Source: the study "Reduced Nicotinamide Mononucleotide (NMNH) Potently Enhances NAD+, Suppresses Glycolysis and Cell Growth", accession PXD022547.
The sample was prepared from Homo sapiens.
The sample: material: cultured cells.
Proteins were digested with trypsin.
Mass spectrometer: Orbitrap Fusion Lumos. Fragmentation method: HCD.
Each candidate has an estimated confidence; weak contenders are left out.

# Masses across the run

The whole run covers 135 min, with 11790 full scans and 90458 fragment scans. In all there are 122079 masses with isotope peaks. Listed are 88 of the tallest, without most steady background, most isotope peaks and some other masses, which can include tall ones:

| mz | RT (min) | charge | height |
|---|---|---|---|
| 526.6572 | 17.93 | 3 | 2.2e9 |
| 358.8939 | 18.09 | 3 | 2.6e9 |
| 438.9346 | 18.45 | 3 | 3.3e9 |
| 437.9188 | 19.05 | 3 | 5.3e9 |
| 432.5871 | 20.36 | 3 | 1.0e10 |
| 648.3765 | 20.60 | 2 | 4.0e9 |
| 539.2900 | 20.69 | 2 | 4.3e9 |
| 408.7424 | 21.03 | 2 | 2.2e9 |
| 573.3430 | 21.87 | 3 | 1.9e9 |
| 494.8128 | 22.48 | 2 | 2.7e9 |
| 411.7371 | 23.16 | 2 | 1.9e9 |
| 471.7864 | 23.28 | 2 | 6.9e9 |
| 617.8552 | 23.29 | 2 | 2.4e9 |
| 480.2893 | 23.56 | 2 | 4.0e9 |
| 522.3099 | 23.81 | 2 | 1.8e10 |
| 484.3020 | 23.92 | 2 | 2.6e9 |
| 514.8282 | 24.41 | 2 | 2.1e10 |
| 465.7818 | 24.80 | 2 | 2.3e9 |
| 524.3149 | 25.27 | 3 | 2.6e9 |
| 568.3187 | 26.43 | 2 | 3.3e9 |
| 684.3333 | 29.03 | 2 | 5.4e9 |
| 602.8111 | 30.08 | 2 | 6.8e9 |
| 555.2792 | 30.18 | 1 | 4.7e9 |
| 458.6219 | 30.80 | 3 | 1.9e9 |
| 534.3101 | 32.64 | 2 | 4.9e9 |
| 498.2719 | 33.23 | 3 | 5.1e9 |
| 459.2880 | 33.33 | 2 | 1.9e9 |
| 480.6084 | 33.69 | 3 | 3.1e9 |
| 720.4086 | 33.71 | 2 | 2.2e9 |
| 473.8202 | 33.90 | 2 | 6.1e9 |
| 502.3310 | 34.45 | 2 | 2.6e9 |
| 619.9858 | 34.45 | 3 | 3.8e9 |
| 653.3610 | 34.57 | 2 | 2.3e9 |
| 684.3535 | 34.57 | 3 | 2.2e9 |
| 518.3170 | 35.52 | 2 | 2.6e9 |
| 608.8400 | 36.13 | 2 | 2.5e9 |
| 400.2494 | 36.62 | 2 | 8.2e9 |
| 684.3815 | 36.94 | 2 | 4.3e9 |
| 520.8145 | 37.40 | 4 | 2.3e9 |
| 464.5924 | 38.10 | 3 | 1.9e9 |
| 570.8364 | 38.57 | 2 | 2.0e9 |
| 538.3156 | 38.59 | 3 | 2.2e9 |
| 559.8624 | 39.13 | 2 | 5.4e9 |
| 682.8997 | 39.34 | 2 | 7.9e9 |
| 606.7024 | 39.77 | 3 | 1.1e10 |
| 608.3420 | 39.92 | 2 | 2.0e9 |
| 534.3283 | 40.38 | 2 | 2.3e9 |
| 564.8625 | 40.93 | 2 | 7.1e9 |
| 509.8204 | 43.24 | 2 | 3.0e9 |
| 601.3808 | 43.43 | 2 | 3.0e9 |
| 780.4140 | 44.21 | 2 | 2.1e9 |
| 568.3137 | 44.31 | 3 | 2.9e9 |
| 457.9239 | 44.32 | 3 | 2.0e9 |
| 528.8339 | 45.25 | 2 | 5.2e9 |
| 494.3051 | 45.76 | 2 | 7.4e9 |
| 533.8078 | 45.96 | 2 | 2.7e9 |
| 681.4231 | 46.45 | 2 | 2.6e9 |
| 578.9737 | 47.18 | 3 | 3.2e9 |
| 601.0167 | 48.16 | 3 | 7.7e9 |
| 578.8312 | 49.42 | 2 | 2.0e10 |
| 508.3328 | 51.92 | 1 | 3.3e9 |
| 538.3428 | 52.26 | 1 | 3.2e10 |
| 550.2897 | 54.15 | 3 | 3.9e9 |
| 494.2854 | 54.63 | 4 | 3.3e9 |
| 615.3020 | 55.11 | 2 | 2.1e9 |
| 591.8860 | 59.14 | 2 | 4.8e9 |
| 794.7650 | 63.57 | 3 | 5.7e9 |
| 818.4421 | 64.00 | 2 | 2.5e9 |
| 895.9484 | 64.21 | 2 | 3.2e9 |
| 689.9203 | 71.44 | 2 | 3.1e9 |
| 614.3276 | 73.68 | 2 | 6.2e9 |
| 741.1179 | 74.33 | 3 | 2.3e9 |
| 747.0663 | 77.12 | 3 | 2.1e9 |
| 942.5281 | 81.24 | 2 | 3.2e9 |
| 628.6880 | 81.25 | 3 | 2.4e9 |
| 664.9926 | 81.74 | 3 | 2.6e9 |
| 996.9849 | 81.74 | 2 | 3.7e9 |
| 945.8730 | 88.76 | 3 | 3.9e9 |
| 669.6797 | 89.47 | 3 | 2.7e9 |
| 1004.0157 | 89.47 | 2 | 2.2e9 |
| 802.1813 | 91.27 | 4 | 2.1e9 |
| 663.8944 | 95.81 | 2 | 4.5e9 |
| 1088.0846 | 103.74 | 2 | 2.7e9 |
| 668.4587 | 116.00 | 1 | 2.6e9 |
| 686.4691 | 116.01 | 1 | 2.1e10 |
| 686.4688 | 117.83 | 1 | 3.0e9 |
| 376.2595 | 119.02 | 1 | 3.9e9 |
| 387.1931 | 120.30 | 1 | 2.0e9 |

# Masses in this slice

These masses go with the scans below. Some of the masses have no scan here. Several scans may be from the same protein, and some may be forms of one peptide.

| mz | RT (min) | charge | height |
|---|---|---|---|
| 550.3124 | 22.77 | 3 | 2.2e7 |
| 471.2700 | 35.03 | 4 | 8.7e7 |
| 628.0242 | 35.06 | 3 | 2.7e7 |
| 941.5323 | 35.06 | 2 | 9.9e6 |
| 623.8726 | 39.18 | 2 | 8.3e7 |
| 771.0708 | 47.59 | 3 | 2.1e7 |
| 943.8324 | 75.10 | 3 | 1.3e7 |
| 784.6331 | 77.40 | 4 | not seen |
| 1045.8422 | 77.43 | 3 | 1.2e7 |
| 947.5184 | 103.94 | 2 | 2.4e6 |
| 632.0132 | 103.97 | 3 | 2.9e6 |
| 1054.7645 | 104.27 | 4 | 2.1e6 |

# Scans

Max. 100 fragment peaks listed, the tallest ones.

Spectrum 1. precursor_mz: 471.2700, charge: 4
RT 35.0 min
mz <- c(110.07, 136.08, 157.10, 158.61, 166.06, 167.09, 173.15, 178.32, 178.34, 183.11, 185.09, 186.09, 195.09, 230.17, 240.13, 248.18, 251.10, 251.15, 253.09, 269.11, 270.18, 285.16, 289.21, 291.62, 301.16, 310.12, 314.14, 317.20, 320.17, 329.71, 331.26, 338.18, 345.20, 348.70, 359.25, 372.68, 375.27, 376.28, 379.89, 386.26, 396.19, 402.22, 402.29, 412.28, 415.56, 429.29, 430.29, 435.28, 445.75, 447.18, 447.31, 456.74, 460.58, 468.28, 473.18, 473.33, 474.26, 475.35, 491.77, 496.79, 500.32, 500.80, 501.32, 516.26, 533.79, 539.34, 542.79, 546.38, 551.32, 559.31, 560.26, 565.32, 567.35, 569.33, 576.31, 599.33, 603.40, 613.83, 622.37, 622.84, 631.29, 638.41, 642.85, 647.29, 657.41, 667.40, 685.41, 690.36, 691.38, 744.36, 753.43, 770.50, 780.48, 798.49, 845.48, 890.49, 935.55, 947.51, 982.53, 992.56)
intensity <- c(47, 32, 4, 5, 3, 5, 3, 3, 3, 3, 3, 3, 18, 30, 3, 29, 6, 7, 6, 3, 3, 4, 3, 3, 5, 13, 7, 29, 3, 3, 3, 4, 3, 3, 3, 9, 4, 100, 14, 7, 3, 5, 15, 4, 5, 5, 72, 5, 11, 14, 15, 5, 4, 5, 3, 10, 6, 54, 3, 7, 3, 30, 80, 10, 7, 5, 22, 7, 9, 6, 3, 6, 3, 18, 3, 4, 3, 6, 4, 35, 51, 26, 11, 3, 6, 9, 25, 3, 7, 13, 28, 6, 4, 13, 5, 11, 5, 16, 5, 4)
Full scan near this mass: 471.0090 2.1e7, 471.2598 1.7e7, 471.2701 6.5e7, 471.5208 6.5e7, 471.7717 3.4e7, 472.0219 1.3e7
Proposed peptides:
  (+229.16)-SLAPSIHGHDYVK(+229.16) | high, 99%
Fragment ions: y1 376.28; y2 475.35; y3 638.41; y4 753.43; y5 890.49; y5^2 445.75; y6 947.51; y6^2 474.26; y7^2 542.79; y8^2 599.33; y9^2 642.85; y10^2 691.38; b1 317.20; b2 430.29; b3 501.32; b5 685.41; b6 798.49; b7 935.55; b7^2 468.28; b8 992.56; b8^2 496.79; b9^2 565.32; b10^2 622.84; b10^3 415.56; y1-17 359.25; y7-18^2 533.79; b2-18 412.28; b5-18 667.40; b6-18 780.48; b10-18^2 613.83; a1 289.21; a2 402.29; a3 473.33; a5 657.41; a6 770.50; int PS-28 157.10; int HG-28 167.09; int PS 185.09; int HG 195.09; int IH 251.15; int HD 253.09; int GHD 310.12; int SIH-18 320.17; int SIH 338.18; int HGHD 447.18; int GHDY 473.18; H immonium 110.07; Y immonium 136.08; cleaved tag 230.17

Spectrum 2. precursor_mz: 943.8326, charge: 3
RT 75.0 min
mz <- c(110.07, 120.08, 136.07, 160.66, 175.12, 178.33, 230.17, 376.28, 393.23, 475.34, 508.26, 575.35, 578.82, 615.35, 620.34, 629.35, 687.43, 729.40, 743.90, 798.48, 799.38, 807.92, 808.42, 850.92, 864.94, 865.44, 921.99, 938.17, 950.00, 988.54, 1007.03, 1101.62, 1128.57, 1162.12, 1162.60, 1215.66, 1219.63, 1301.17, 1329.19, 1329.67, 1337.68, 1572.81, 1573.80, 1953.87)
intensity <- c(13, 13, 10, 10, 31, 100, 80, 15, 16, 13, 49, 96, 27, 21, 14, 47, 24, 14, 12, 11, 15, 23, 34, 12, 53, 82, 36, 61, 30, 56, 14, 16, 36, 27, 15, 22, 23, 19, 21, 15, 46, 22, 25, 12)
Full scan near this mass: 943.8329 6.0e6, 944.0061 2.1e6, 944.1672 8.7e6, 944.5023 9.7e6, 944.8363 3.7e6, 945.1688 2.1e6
Proposed peptides:
  (+229.16)-YDQYK(+229.16)TPMENIGLQDSLLSR | high, 99%
Fragment ions: y1 175.12; y5 575.35; y9 988.54; y10 1101.62; y11 1215.66; y14 1572.81; b1 393.23; b2 508.26; b4 799.38; b5^2 578.82; b6^2 629.35; b9^2 807.92; b10^2 864.94; b12^2 950.00; b6-18^2 620.34; b17-17^2 1219.63; prec-17^3 938.17; Y immonium 136.07; cleaved tag 230.17; b9^2 iso1 808.42; b10^2 iso1 865.44

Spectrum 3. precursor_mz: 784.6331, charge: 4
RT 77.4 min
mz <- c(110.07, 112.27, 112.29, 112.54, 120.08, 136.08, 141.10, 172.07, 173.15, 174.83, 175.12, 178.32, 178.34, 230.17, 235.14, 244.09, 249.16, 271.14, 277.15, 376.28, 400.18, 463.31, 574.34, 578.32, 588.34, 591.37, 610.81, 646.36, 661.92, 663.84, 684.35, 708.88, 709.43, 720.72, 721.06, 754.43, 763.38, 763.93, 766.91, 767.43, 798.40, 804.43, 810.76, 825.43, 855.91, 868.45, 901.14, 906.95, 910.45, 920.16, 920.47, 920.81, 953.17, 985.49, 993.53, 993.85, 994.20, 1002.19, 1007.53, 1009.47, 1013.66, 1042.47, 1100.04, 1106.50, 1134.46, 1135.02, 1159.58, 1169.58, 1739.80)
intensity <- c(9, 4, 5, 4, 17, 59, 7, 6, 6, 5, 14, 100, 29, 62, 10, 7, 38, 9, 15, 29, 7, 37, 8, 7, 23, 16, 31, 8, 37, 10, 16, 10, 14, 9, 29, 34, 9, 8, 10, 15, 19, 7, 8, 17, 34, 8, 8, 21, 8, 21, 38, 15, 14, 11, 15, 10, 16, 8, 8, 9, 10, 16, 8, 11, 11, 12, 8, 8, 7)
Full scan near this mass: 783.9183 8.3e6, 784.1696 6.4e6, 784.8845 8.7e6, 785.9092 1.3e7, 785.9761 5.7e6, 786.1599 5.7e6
Proposed peptides:
  (+229.16)-EAQRDYLDFLDDEEDQGIYQSK(+229.16) | high, 99%
Fragment ions: y1 376.28; y2 463.31; y3 591.37; y4 754.43; b8^2 610.81; b11^2 798.40; b12^2 855.91; b15^2 1042.47; b16^2 1106.50; y3-17 574.34; F immonium 120.08; Y immonium 136.08; cleaved tag 230.17

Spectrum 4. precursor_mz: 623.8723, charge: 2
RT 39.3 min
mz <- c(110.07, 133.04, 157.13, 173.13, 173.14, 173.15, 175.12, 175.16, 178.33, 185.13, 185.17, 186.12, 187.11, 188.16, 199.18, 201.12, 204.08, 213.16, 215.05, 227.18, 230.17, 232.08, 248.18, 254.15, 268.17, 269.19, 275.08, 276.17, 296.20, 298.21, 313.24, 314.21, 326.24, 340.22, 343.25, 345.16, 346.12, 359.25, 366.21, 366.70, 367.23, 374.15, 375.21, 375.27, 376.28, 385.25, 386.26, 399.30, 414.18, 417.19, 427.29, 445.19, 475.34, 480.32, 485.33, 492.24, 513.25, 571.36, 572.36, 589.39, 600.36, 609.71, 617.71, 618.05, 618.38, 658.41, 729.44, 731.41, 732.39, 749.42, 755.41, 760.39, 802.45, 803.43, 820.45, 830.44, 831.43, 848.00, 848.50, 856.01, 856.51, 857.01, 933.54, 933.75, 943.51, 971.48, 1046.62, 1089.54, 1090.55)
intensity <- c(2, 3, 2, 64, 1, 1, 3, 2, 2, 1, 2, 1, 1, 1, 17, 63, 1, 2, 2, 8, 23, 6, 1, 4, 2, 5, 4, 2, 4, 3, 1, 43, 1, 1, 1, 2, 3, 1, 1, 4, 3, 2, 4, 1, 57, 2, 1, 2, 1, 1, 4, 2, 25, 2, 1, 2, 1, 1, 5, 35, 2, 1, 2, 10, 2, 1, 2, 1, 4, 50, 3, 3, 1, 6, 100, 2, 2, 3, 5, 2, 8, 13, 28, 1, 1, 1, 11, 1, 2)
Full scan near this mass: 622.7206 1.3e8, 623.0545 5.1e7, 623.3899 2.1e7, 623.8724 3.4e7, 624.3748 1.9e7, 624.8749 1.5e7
Proposed peptides:
  TVLIAC(+57.02)NVK(+229.16) | high, 99%
Fragment ions: y1 376.28; y2 475.34; y3 589.39; y4 749.42; y4^2 375.21; y5 820.45; y6 933.54; y7 1046.62; b2 201.12; b3 314.21; b4 427.29; y1-17 359.25; y3-17 572.36; y4-18 731.41; y4-17 732.39; y4-17^2 366.70; y5-17 803.43; b3-18 296.20; b5-18 480.32; a2 173.13; a4 399.30; int IA-28 157.13; int IA 185.13; int VL-28 185.17; int LI-28 199.18; int AC(+57.02)-28 204.08; int VL 213.16; int LI 227.18; int AC(+57.02) 232.08; int C(+57.02)N 275.08; int LIA 298.21; int VLI 326.24; int IAC(+57.02) 345.16; int AC(+57.02)N 346.12; int C(+57.02)NV 374.15; int AC(+57.02)NV 445.19; C(cam) immonium 133.04; cleaved tag 230.17

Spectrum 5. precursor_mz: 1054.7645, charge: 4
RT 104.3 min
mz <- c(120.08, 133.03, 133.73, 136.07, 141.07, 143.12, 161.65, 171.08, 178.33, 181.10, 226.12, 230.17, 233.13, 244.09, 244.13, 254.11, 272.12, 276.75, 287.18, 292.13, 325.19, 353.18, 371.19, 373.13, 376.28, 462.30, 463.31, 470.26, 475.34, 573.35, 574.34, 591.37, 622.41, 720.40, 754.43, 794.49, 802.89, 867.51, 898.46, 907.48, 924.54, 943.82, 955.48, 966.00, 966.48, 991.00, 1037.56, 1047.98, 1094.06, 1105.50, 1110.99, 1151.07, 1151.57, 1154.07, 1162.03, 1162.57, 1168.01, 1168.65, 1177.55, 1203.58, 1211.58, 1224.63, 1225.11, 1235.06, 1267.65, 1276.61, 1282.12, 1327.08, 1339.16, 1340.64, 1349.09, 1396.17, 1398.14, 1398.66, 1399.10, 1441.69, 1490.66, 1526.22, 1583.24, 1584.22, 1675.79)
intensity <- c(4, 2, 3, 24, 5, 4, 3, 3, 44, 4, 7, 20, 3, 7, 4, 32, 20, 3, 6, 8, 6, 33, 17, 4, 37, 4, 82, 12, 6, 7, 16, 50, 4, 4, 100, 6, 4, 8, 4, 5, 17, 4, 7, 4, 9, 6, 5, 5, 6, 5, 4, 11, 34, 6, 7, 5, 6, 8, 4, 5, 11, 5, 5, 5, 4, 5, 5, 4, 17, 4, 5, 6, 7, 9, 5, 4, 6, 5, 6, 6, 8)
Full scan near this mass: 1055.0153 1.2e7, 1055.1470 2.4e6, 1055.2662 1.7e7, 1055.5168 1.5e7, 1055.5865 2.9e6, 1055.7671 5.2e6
Relative to scan 3, this peptide measures about 1080.53 Da heavier. The peaks in common include scan 3's y1, y2, y3 and y4. Moved by the same mass, divided by the ion's charge: scan 3's b8^2 to 1151.07 (b20^2 here), b12^2 to 1396.17 (b24^2 here).
Proposed peptides:
  (+42.01)-AGTVVLDDVELREAQRDYLDFLDDEEDQGIYQSK(+229.16) | fairly high, 90%
Fragment ions: y1 376.28; y2 463.31; y3 591.37; y4 754.43; y5 867.51; y6 924.54; b2 171.08; b3 272.12; b4 371.19; b5 470.26; b17^2 955.48; b20^2 1151.07; b24^2 1396.17; y3-18 573.35; y3-17 574.34; y3-18^2 287.18; b3-18 254.11; b4-18 353.18; a3 244.13; int DQ 244.09; int YQ 292.13; int EDQ 373.13; F immonium 120.08; Y immonium 136.07; cleaved tag 230.17

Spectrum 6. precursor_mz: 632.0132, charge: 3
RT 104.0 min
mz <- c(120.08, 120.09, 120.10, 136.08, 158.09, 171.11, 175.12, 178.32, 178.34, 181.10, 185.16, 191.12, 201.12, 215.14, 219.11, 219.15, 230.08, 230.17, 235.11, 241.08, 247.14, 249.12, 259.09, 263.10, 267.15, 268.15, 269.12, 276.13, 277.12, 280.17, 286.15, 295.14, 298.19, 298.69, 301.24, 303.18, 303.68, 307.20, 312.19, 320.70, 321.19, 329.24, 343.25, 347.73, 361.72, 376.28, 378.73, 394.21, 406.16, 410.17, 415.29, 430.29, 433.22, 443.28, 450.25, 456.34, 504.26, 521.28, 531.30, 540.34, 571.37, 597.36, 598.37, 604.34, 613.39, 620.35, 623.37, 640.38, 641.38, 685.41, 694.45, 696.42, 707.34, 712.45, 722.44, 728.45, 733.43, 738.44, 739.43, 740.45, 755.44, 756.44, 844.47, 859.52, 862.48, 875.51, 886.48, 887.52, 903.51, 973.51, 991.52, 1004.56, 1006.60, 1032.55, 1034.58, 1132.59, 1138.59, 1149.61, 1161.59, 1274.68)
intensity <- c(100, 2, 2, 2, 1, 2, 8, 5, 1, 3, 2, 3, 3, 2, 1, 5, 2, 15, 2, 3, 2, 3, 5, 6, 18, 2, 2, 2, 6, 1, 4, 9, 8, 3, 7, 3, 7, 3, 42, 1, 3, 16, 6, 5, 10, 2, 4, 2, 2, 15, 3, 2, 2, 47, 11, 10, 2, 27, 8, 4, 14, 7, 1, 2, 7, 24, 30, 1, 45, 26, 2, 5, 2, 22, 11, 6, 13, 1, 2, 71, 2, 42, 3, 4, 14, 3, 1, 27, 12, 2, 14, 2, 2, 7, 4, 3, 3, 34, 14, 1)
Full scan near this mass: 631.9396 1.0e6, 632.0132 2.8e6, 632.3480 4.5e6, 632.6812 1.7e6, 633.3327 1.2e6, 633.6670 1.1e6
Proposed peptides:
  (+229.16)-LLN(+0.98)NAFEELVAFQR | high, 98%
Fragment ions: y1 175.12; y2 303.18; y3 450.25; y4 521.28; y5 620.35; y6 733.43; y7 862.48; y8 991.52; y9 1138.59; b1 343.25; b2 456.34; b3 571.37; b4 685.41; b5 756.44; b6 903.51; b7 1032.55; b8 1161.59; b9 1274.68; y1-17 158.09; y2-17 286.15; y3-17 433.22; y4-17 504.26; y7-18 844.47; y8-18 973.51; b6-17 886.48; a5 728.45; a6 875.51; a7 1004.56; int FEE 406.16; F immonium 120.08; cleaved tag 230.17

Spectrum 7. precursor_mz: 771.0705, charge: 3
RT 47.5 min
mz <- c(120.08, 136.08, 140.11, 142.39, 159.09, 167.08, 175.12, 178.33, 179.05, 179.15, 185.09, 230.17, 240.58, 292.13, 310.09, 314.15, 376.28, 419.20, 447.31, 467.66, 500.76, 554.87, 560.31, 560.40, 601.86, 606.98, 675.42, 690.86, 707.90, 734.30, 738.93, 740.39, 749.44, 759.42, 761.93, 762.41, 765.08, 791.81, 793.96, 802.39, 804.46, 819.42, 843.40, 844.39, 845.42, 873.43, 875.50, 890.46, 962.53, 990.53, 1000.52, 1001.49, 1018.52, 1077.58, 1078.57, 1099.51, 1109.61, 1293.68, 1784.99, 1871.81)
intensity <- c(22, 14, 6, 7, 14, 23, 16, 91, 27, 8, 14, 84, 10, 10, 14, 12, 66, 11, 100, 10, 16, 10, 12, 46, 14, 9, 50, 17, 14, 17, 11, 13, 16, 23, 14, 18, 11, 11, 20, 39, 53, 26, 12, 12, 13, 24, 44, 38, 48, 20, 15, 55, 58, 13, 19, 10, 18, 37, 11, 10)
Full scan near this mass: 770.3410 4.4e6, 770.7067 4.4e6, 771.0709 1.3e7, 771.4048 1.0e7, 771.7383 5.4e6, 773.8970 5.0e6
Proposed peptides:
  QMSK(+229.16)DAQPSFSAEDIAK(+229.16) | high, 99%
Fragment ions: y1 376.28; y2 447.31; y3 560.40; y4 675.42; y5 804.46; y6 875.50; y7 962.53; y8 1109.61; y10 1293.68; b5 819.42; b6 890.46; b7 1018.52; b5-17 802.39; b6-17 873.43; b7-18 1000.52; b7-17 1001.49; b7-18^2 500.76; a7 990.53; int PS-18 167.08; int PS 185.09; F immonium 120.08; cleaved tag 230.17

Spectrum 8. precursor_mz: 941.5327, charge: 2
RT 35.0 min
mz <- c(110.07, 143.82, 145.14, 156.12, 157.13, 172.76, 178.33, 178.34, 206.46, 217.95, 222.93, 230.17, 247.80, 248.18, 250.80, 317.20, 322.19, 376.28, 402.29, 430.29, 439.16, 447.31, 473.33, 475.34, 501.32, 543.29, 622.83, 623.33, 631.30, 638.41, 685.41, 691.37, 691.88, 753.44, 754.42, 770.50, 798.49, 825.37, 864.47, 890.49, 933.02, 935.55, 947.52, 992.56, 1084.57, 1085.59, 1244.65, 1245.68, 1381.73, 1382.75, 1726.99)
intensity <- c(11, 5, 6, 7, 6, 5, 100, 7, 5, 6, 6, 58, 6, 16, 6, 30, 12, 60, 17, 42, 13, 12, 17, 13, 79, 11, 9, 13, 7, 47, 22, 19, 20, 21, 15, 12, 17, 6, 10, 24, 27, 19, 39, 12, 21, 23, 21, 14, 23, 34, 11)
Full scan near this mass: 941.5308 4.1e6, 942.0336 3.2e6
Same neutral mass as scan 1, in a different charge state and at about the same time. The peaks in common include that scan's b10^2, y1, y2, y3, y4, y5, y6 and y10^2.
Proposed peptides:
  (+229.16)-SLAPSIHGHDYVK(+229.16) | high, 99%
Fragment ions: y1 376.28; y2 475.34; y3 638.41; y4 753.44; y5 890.49; y6 947.52; y7 1084.57; y10 1381.73; y10^2 691.37; b1 317.20; b2 430.29; b3 501.32; b5 685.41; b6 798.49; b7 935.55; b10 1244.65; b10^2 622.83; a2 402.29; a3 473.33; a6 770.50; prec-17^2 933.02; H immonium 110.07; cleaved tag 230.17; b10^2 iso1 623.33; y10^2 iso1 691.88; y7 iso1 1085.59

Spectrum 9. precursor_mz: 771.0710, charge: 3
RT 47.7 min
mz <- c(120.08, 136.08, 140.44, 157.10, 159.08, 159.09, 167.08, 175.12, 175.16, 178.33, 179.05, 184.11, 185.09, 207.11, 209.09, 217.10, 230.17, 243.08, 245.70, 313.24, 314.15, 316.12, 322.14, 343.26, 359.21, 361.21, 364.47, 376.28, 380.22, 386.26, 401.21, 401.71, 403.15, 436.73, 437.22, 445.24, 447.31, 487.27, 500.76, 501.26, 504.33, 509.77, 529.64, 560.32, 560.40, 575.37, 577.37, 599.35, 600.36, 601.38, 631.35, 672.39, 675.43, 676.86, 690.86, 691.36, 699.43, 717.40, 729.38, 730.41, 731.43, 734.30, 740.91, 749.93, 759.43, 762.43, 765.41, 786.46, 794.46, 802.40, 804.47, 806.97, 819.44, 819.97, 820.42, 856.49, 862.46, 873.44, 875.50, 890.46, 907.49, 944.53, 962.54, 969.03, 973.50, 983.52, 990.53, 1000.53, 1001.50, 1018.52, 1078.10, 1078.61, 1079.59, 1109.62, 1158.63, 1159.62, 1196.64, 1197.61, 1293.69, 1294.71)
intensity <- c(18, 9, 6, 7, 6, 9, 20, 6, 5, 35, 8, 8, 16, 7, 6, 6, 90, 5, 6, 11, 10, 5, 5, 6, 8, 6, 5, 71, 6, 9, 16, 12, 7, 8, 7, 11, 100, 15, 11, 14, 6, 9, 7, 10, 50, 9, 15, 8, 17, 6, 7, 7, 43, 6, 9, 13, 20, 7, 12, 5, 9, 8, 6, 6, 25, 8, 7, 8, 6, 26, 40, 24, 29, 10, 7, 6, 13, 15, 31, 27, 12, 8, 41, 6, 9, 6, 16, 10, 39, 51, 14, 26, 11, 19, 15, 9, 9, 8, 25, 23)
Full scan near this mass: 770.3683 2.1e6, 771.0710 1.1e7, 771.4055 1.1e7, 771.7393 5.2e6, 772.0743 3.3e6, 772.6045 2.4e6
Same precursor as scan 7 and at about the same time. Recurring here: that scan's y2, y3, y4, y5, y6, y7, y8 and y10.
Proposed peptides:
  QMSK(+229.16)DAQPSFSAEDIAK(+229.16) | high, 99%
Fragment ions: y1 376.28; y2 447.31; y3 560.40; y4 675.43; y5 804.47; y6 875.50; y7 962.54; y8 1109.62; y9 1196.64; y10 1293.69; b5 819.44; b6 890.46; b7 1018.52; b7^2 509.77; y5-18 786.46; y7-18 944.53; b2-17 243.08; b5-17 802.40; b5-18^2 401.21; b5-17^2 401.71; b6-17 873.44; b6-18^2 436.73; b6-17^2 437.22; b7-18 1000.53; b7-17 1001.50; b7-18^2 500.76; b7-17^2 501.26; a6 862.46; a7 990.53; int PS-28 157.10; int SA 159.08; int PS-18 167.08; int PS 185.09; int AED 316.12; int SFS 322.14; int SAED 403.15; int K(+229.16)DAQ 672.39; F immonium 120.08; cleaved tag 230.17

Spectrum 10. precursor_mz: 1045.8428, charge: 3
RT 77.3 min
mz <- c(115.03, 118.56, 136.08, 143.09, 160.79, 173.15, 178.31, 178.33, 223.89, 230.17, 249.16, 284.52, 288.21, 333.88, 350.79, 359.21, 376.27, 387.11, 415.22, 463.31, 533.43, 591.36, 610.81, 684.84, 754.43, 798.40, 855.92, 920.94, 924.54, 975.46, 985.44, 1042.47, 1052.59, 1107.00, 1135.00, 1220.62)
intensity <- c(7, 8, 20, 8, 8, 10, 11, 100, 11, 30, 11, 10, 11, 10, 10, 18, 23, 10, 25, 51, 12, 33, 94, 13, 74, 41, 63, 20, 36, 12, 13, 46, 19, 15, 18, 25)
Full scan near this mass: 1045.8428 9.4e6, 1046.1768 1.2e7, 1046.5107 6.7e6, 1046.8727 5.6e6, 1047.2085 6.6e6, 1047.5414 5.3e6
Same neutral mass as scan 3, at another charge and at about the same time. Shared peaks include scan 3's b8^2, b11^2, b12^2, b15^2, y1, y2, y3 and y4.
Proposed peptides:
  (+229.16)-EAQRDYLDFLDDEEDQGIYQSK(+229.16) | high, 99%
Fragment ions: y1 376.27; y2 463.31; y3 591.36; y4 754.43; y6 924.54; y7 1052.59; b1 359.21; b5^2 415.22; b8 1220.62; b8^2 610.81; b11^2 798.40; b12^2 855.92; b15^2 1042.47; b17^2 1135.00; b6-17 975.46; Y immonium 136.08; cleaved tag 230.17

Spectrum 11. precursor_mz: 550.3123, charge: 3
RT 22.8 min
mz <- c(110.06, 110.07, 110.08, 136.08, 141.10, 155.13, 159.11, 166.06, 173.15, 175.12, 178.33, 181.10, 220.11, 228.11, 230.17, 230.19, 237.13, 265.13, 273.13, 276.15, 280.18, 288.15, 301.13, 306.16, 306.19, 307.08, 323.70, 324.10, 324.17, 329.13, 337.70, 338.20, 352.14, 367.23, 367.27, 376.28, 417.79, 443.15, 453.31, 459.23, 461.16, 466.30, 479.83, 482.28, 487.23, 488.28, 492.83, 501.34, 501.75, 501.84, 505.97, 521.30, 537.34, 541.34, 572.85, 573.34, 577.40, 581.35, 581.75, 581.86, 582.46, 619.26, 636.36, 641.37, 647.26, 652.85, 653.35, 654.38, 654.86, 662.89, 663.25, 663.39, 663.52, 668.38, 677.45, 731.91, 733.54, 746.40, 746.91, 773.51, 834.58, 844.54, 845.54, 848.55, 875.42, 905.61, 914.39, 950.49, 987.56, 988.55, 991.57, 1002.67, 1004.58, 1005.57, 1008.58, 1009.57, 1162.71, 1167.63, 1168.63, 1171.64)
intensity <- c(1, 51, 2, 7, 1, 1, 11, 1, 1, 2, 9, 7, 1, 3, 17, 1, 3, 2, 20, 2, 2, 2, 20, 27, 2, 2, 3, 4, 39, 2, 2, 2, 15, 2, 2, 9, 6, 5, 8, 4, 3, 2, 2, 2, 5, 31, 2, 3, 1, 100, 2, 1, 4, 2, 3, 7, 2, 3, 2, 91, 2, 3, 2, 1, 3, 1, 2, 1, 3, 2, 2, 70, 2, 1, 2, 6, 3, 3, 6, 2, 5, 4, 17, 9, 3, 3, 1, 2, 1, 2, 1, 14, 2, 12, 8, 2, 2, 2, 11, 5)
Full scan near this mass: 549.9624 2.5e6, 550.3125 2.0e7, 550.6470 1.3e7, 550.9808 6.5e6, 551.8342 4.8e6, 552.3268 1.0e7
Proposed peptides:
  SVHYC(+57.02)PATK(+229.16)K(+229.16) | high, 99%
Fragment ions: y1 376.28; y2 733.54; y2^2 367.27; y3 834.58; y3^2 417.79; y4 905.61; y4^2 453.31; y5 1002.67; y5^2 501.84; y6 1162.71; y6^2 581.86; y7^2 663.39; y8^2 731.91; y8^3 488.28; y9^3 521.30; b3 324.17; b4 487.23; b5 647.26; y5-18^2 492.83; y6-18^2 572.85; y6-17^2 573.34; y7-18^2 654.38; b3-18 306.16; a2 159.11; a4 459.23; a5 619.26; int VH 237.13; int HY-28 273.13; int HY 301.13; int YC(+57.02) 324.10; int C(+57.02)PA 329.13; int HYC(+57.02) 461.16; H immonium 110.07; Y immonium 136.08; cleaved tag 230.17

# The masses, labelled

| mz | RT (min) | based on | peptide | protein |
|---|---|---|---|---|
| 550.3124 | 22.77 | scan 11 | SVHYC(+57.02)PATK(+229.16)K(+229.16) | MCM3 |
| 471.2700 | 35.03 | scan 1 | (+229.16)-SLAPSIHGHDYVK(+229.16) | MCM3 |
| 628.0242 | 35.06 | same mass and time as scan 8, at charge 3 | (+229.16)-SLAPSIHGHDYVK(+229.16) | MCM3 |
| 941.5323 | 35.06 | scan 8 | (+229.16)-SLAPSIHGHDYVK(+229.16) | MCM3 |
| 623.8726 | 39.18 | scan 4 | TVLIAC(+57.02)NVK(+229.16) | MCM3 |
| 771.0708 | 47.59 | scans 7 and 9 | QMSK(+229.16)DAQPSFSAEDIAK(+229.16) | MCM3 |
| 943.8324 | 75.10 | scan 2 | (+229.16)-YDQYK(+229.16)TPMENIGLQDSLLSR | MCM3 |
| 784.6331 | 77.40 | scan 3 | (+229.16)-EAQRDYLDFLDDEEDQGIYQSK(+229.16) | MCM3 |
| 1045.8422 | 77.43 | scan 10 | (+229.16)-EAQRDYLDFLDDEEDQGIYQSK(+229.16) | MCM3 |
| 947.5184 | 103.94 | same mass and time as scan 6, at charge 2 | (+229.16)-LLN(+0.98)NAFEELVAFQR | MCM3 |
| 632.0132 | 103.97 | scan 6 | (+229.16)-LLN(+0.98)NAFEELVAFQR | MCM3 |
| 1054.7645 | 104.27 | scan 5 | (+42.01)-AGTVVLDDVELREAQRDYLDFLDDEEDQGIYQSK(+229.16) | MCM3 |

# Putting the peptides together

- Scans 1, 2, 3, 4, 5, 6, 7, 8, 9, 10 and 11: 8 peptides of DNA replication licensing factor MCM3 (MCM3, P25205). These scans cover residues 2-35, 65-78, 144-153, 258-283, 302-314 and 459-478 of its 808 residues.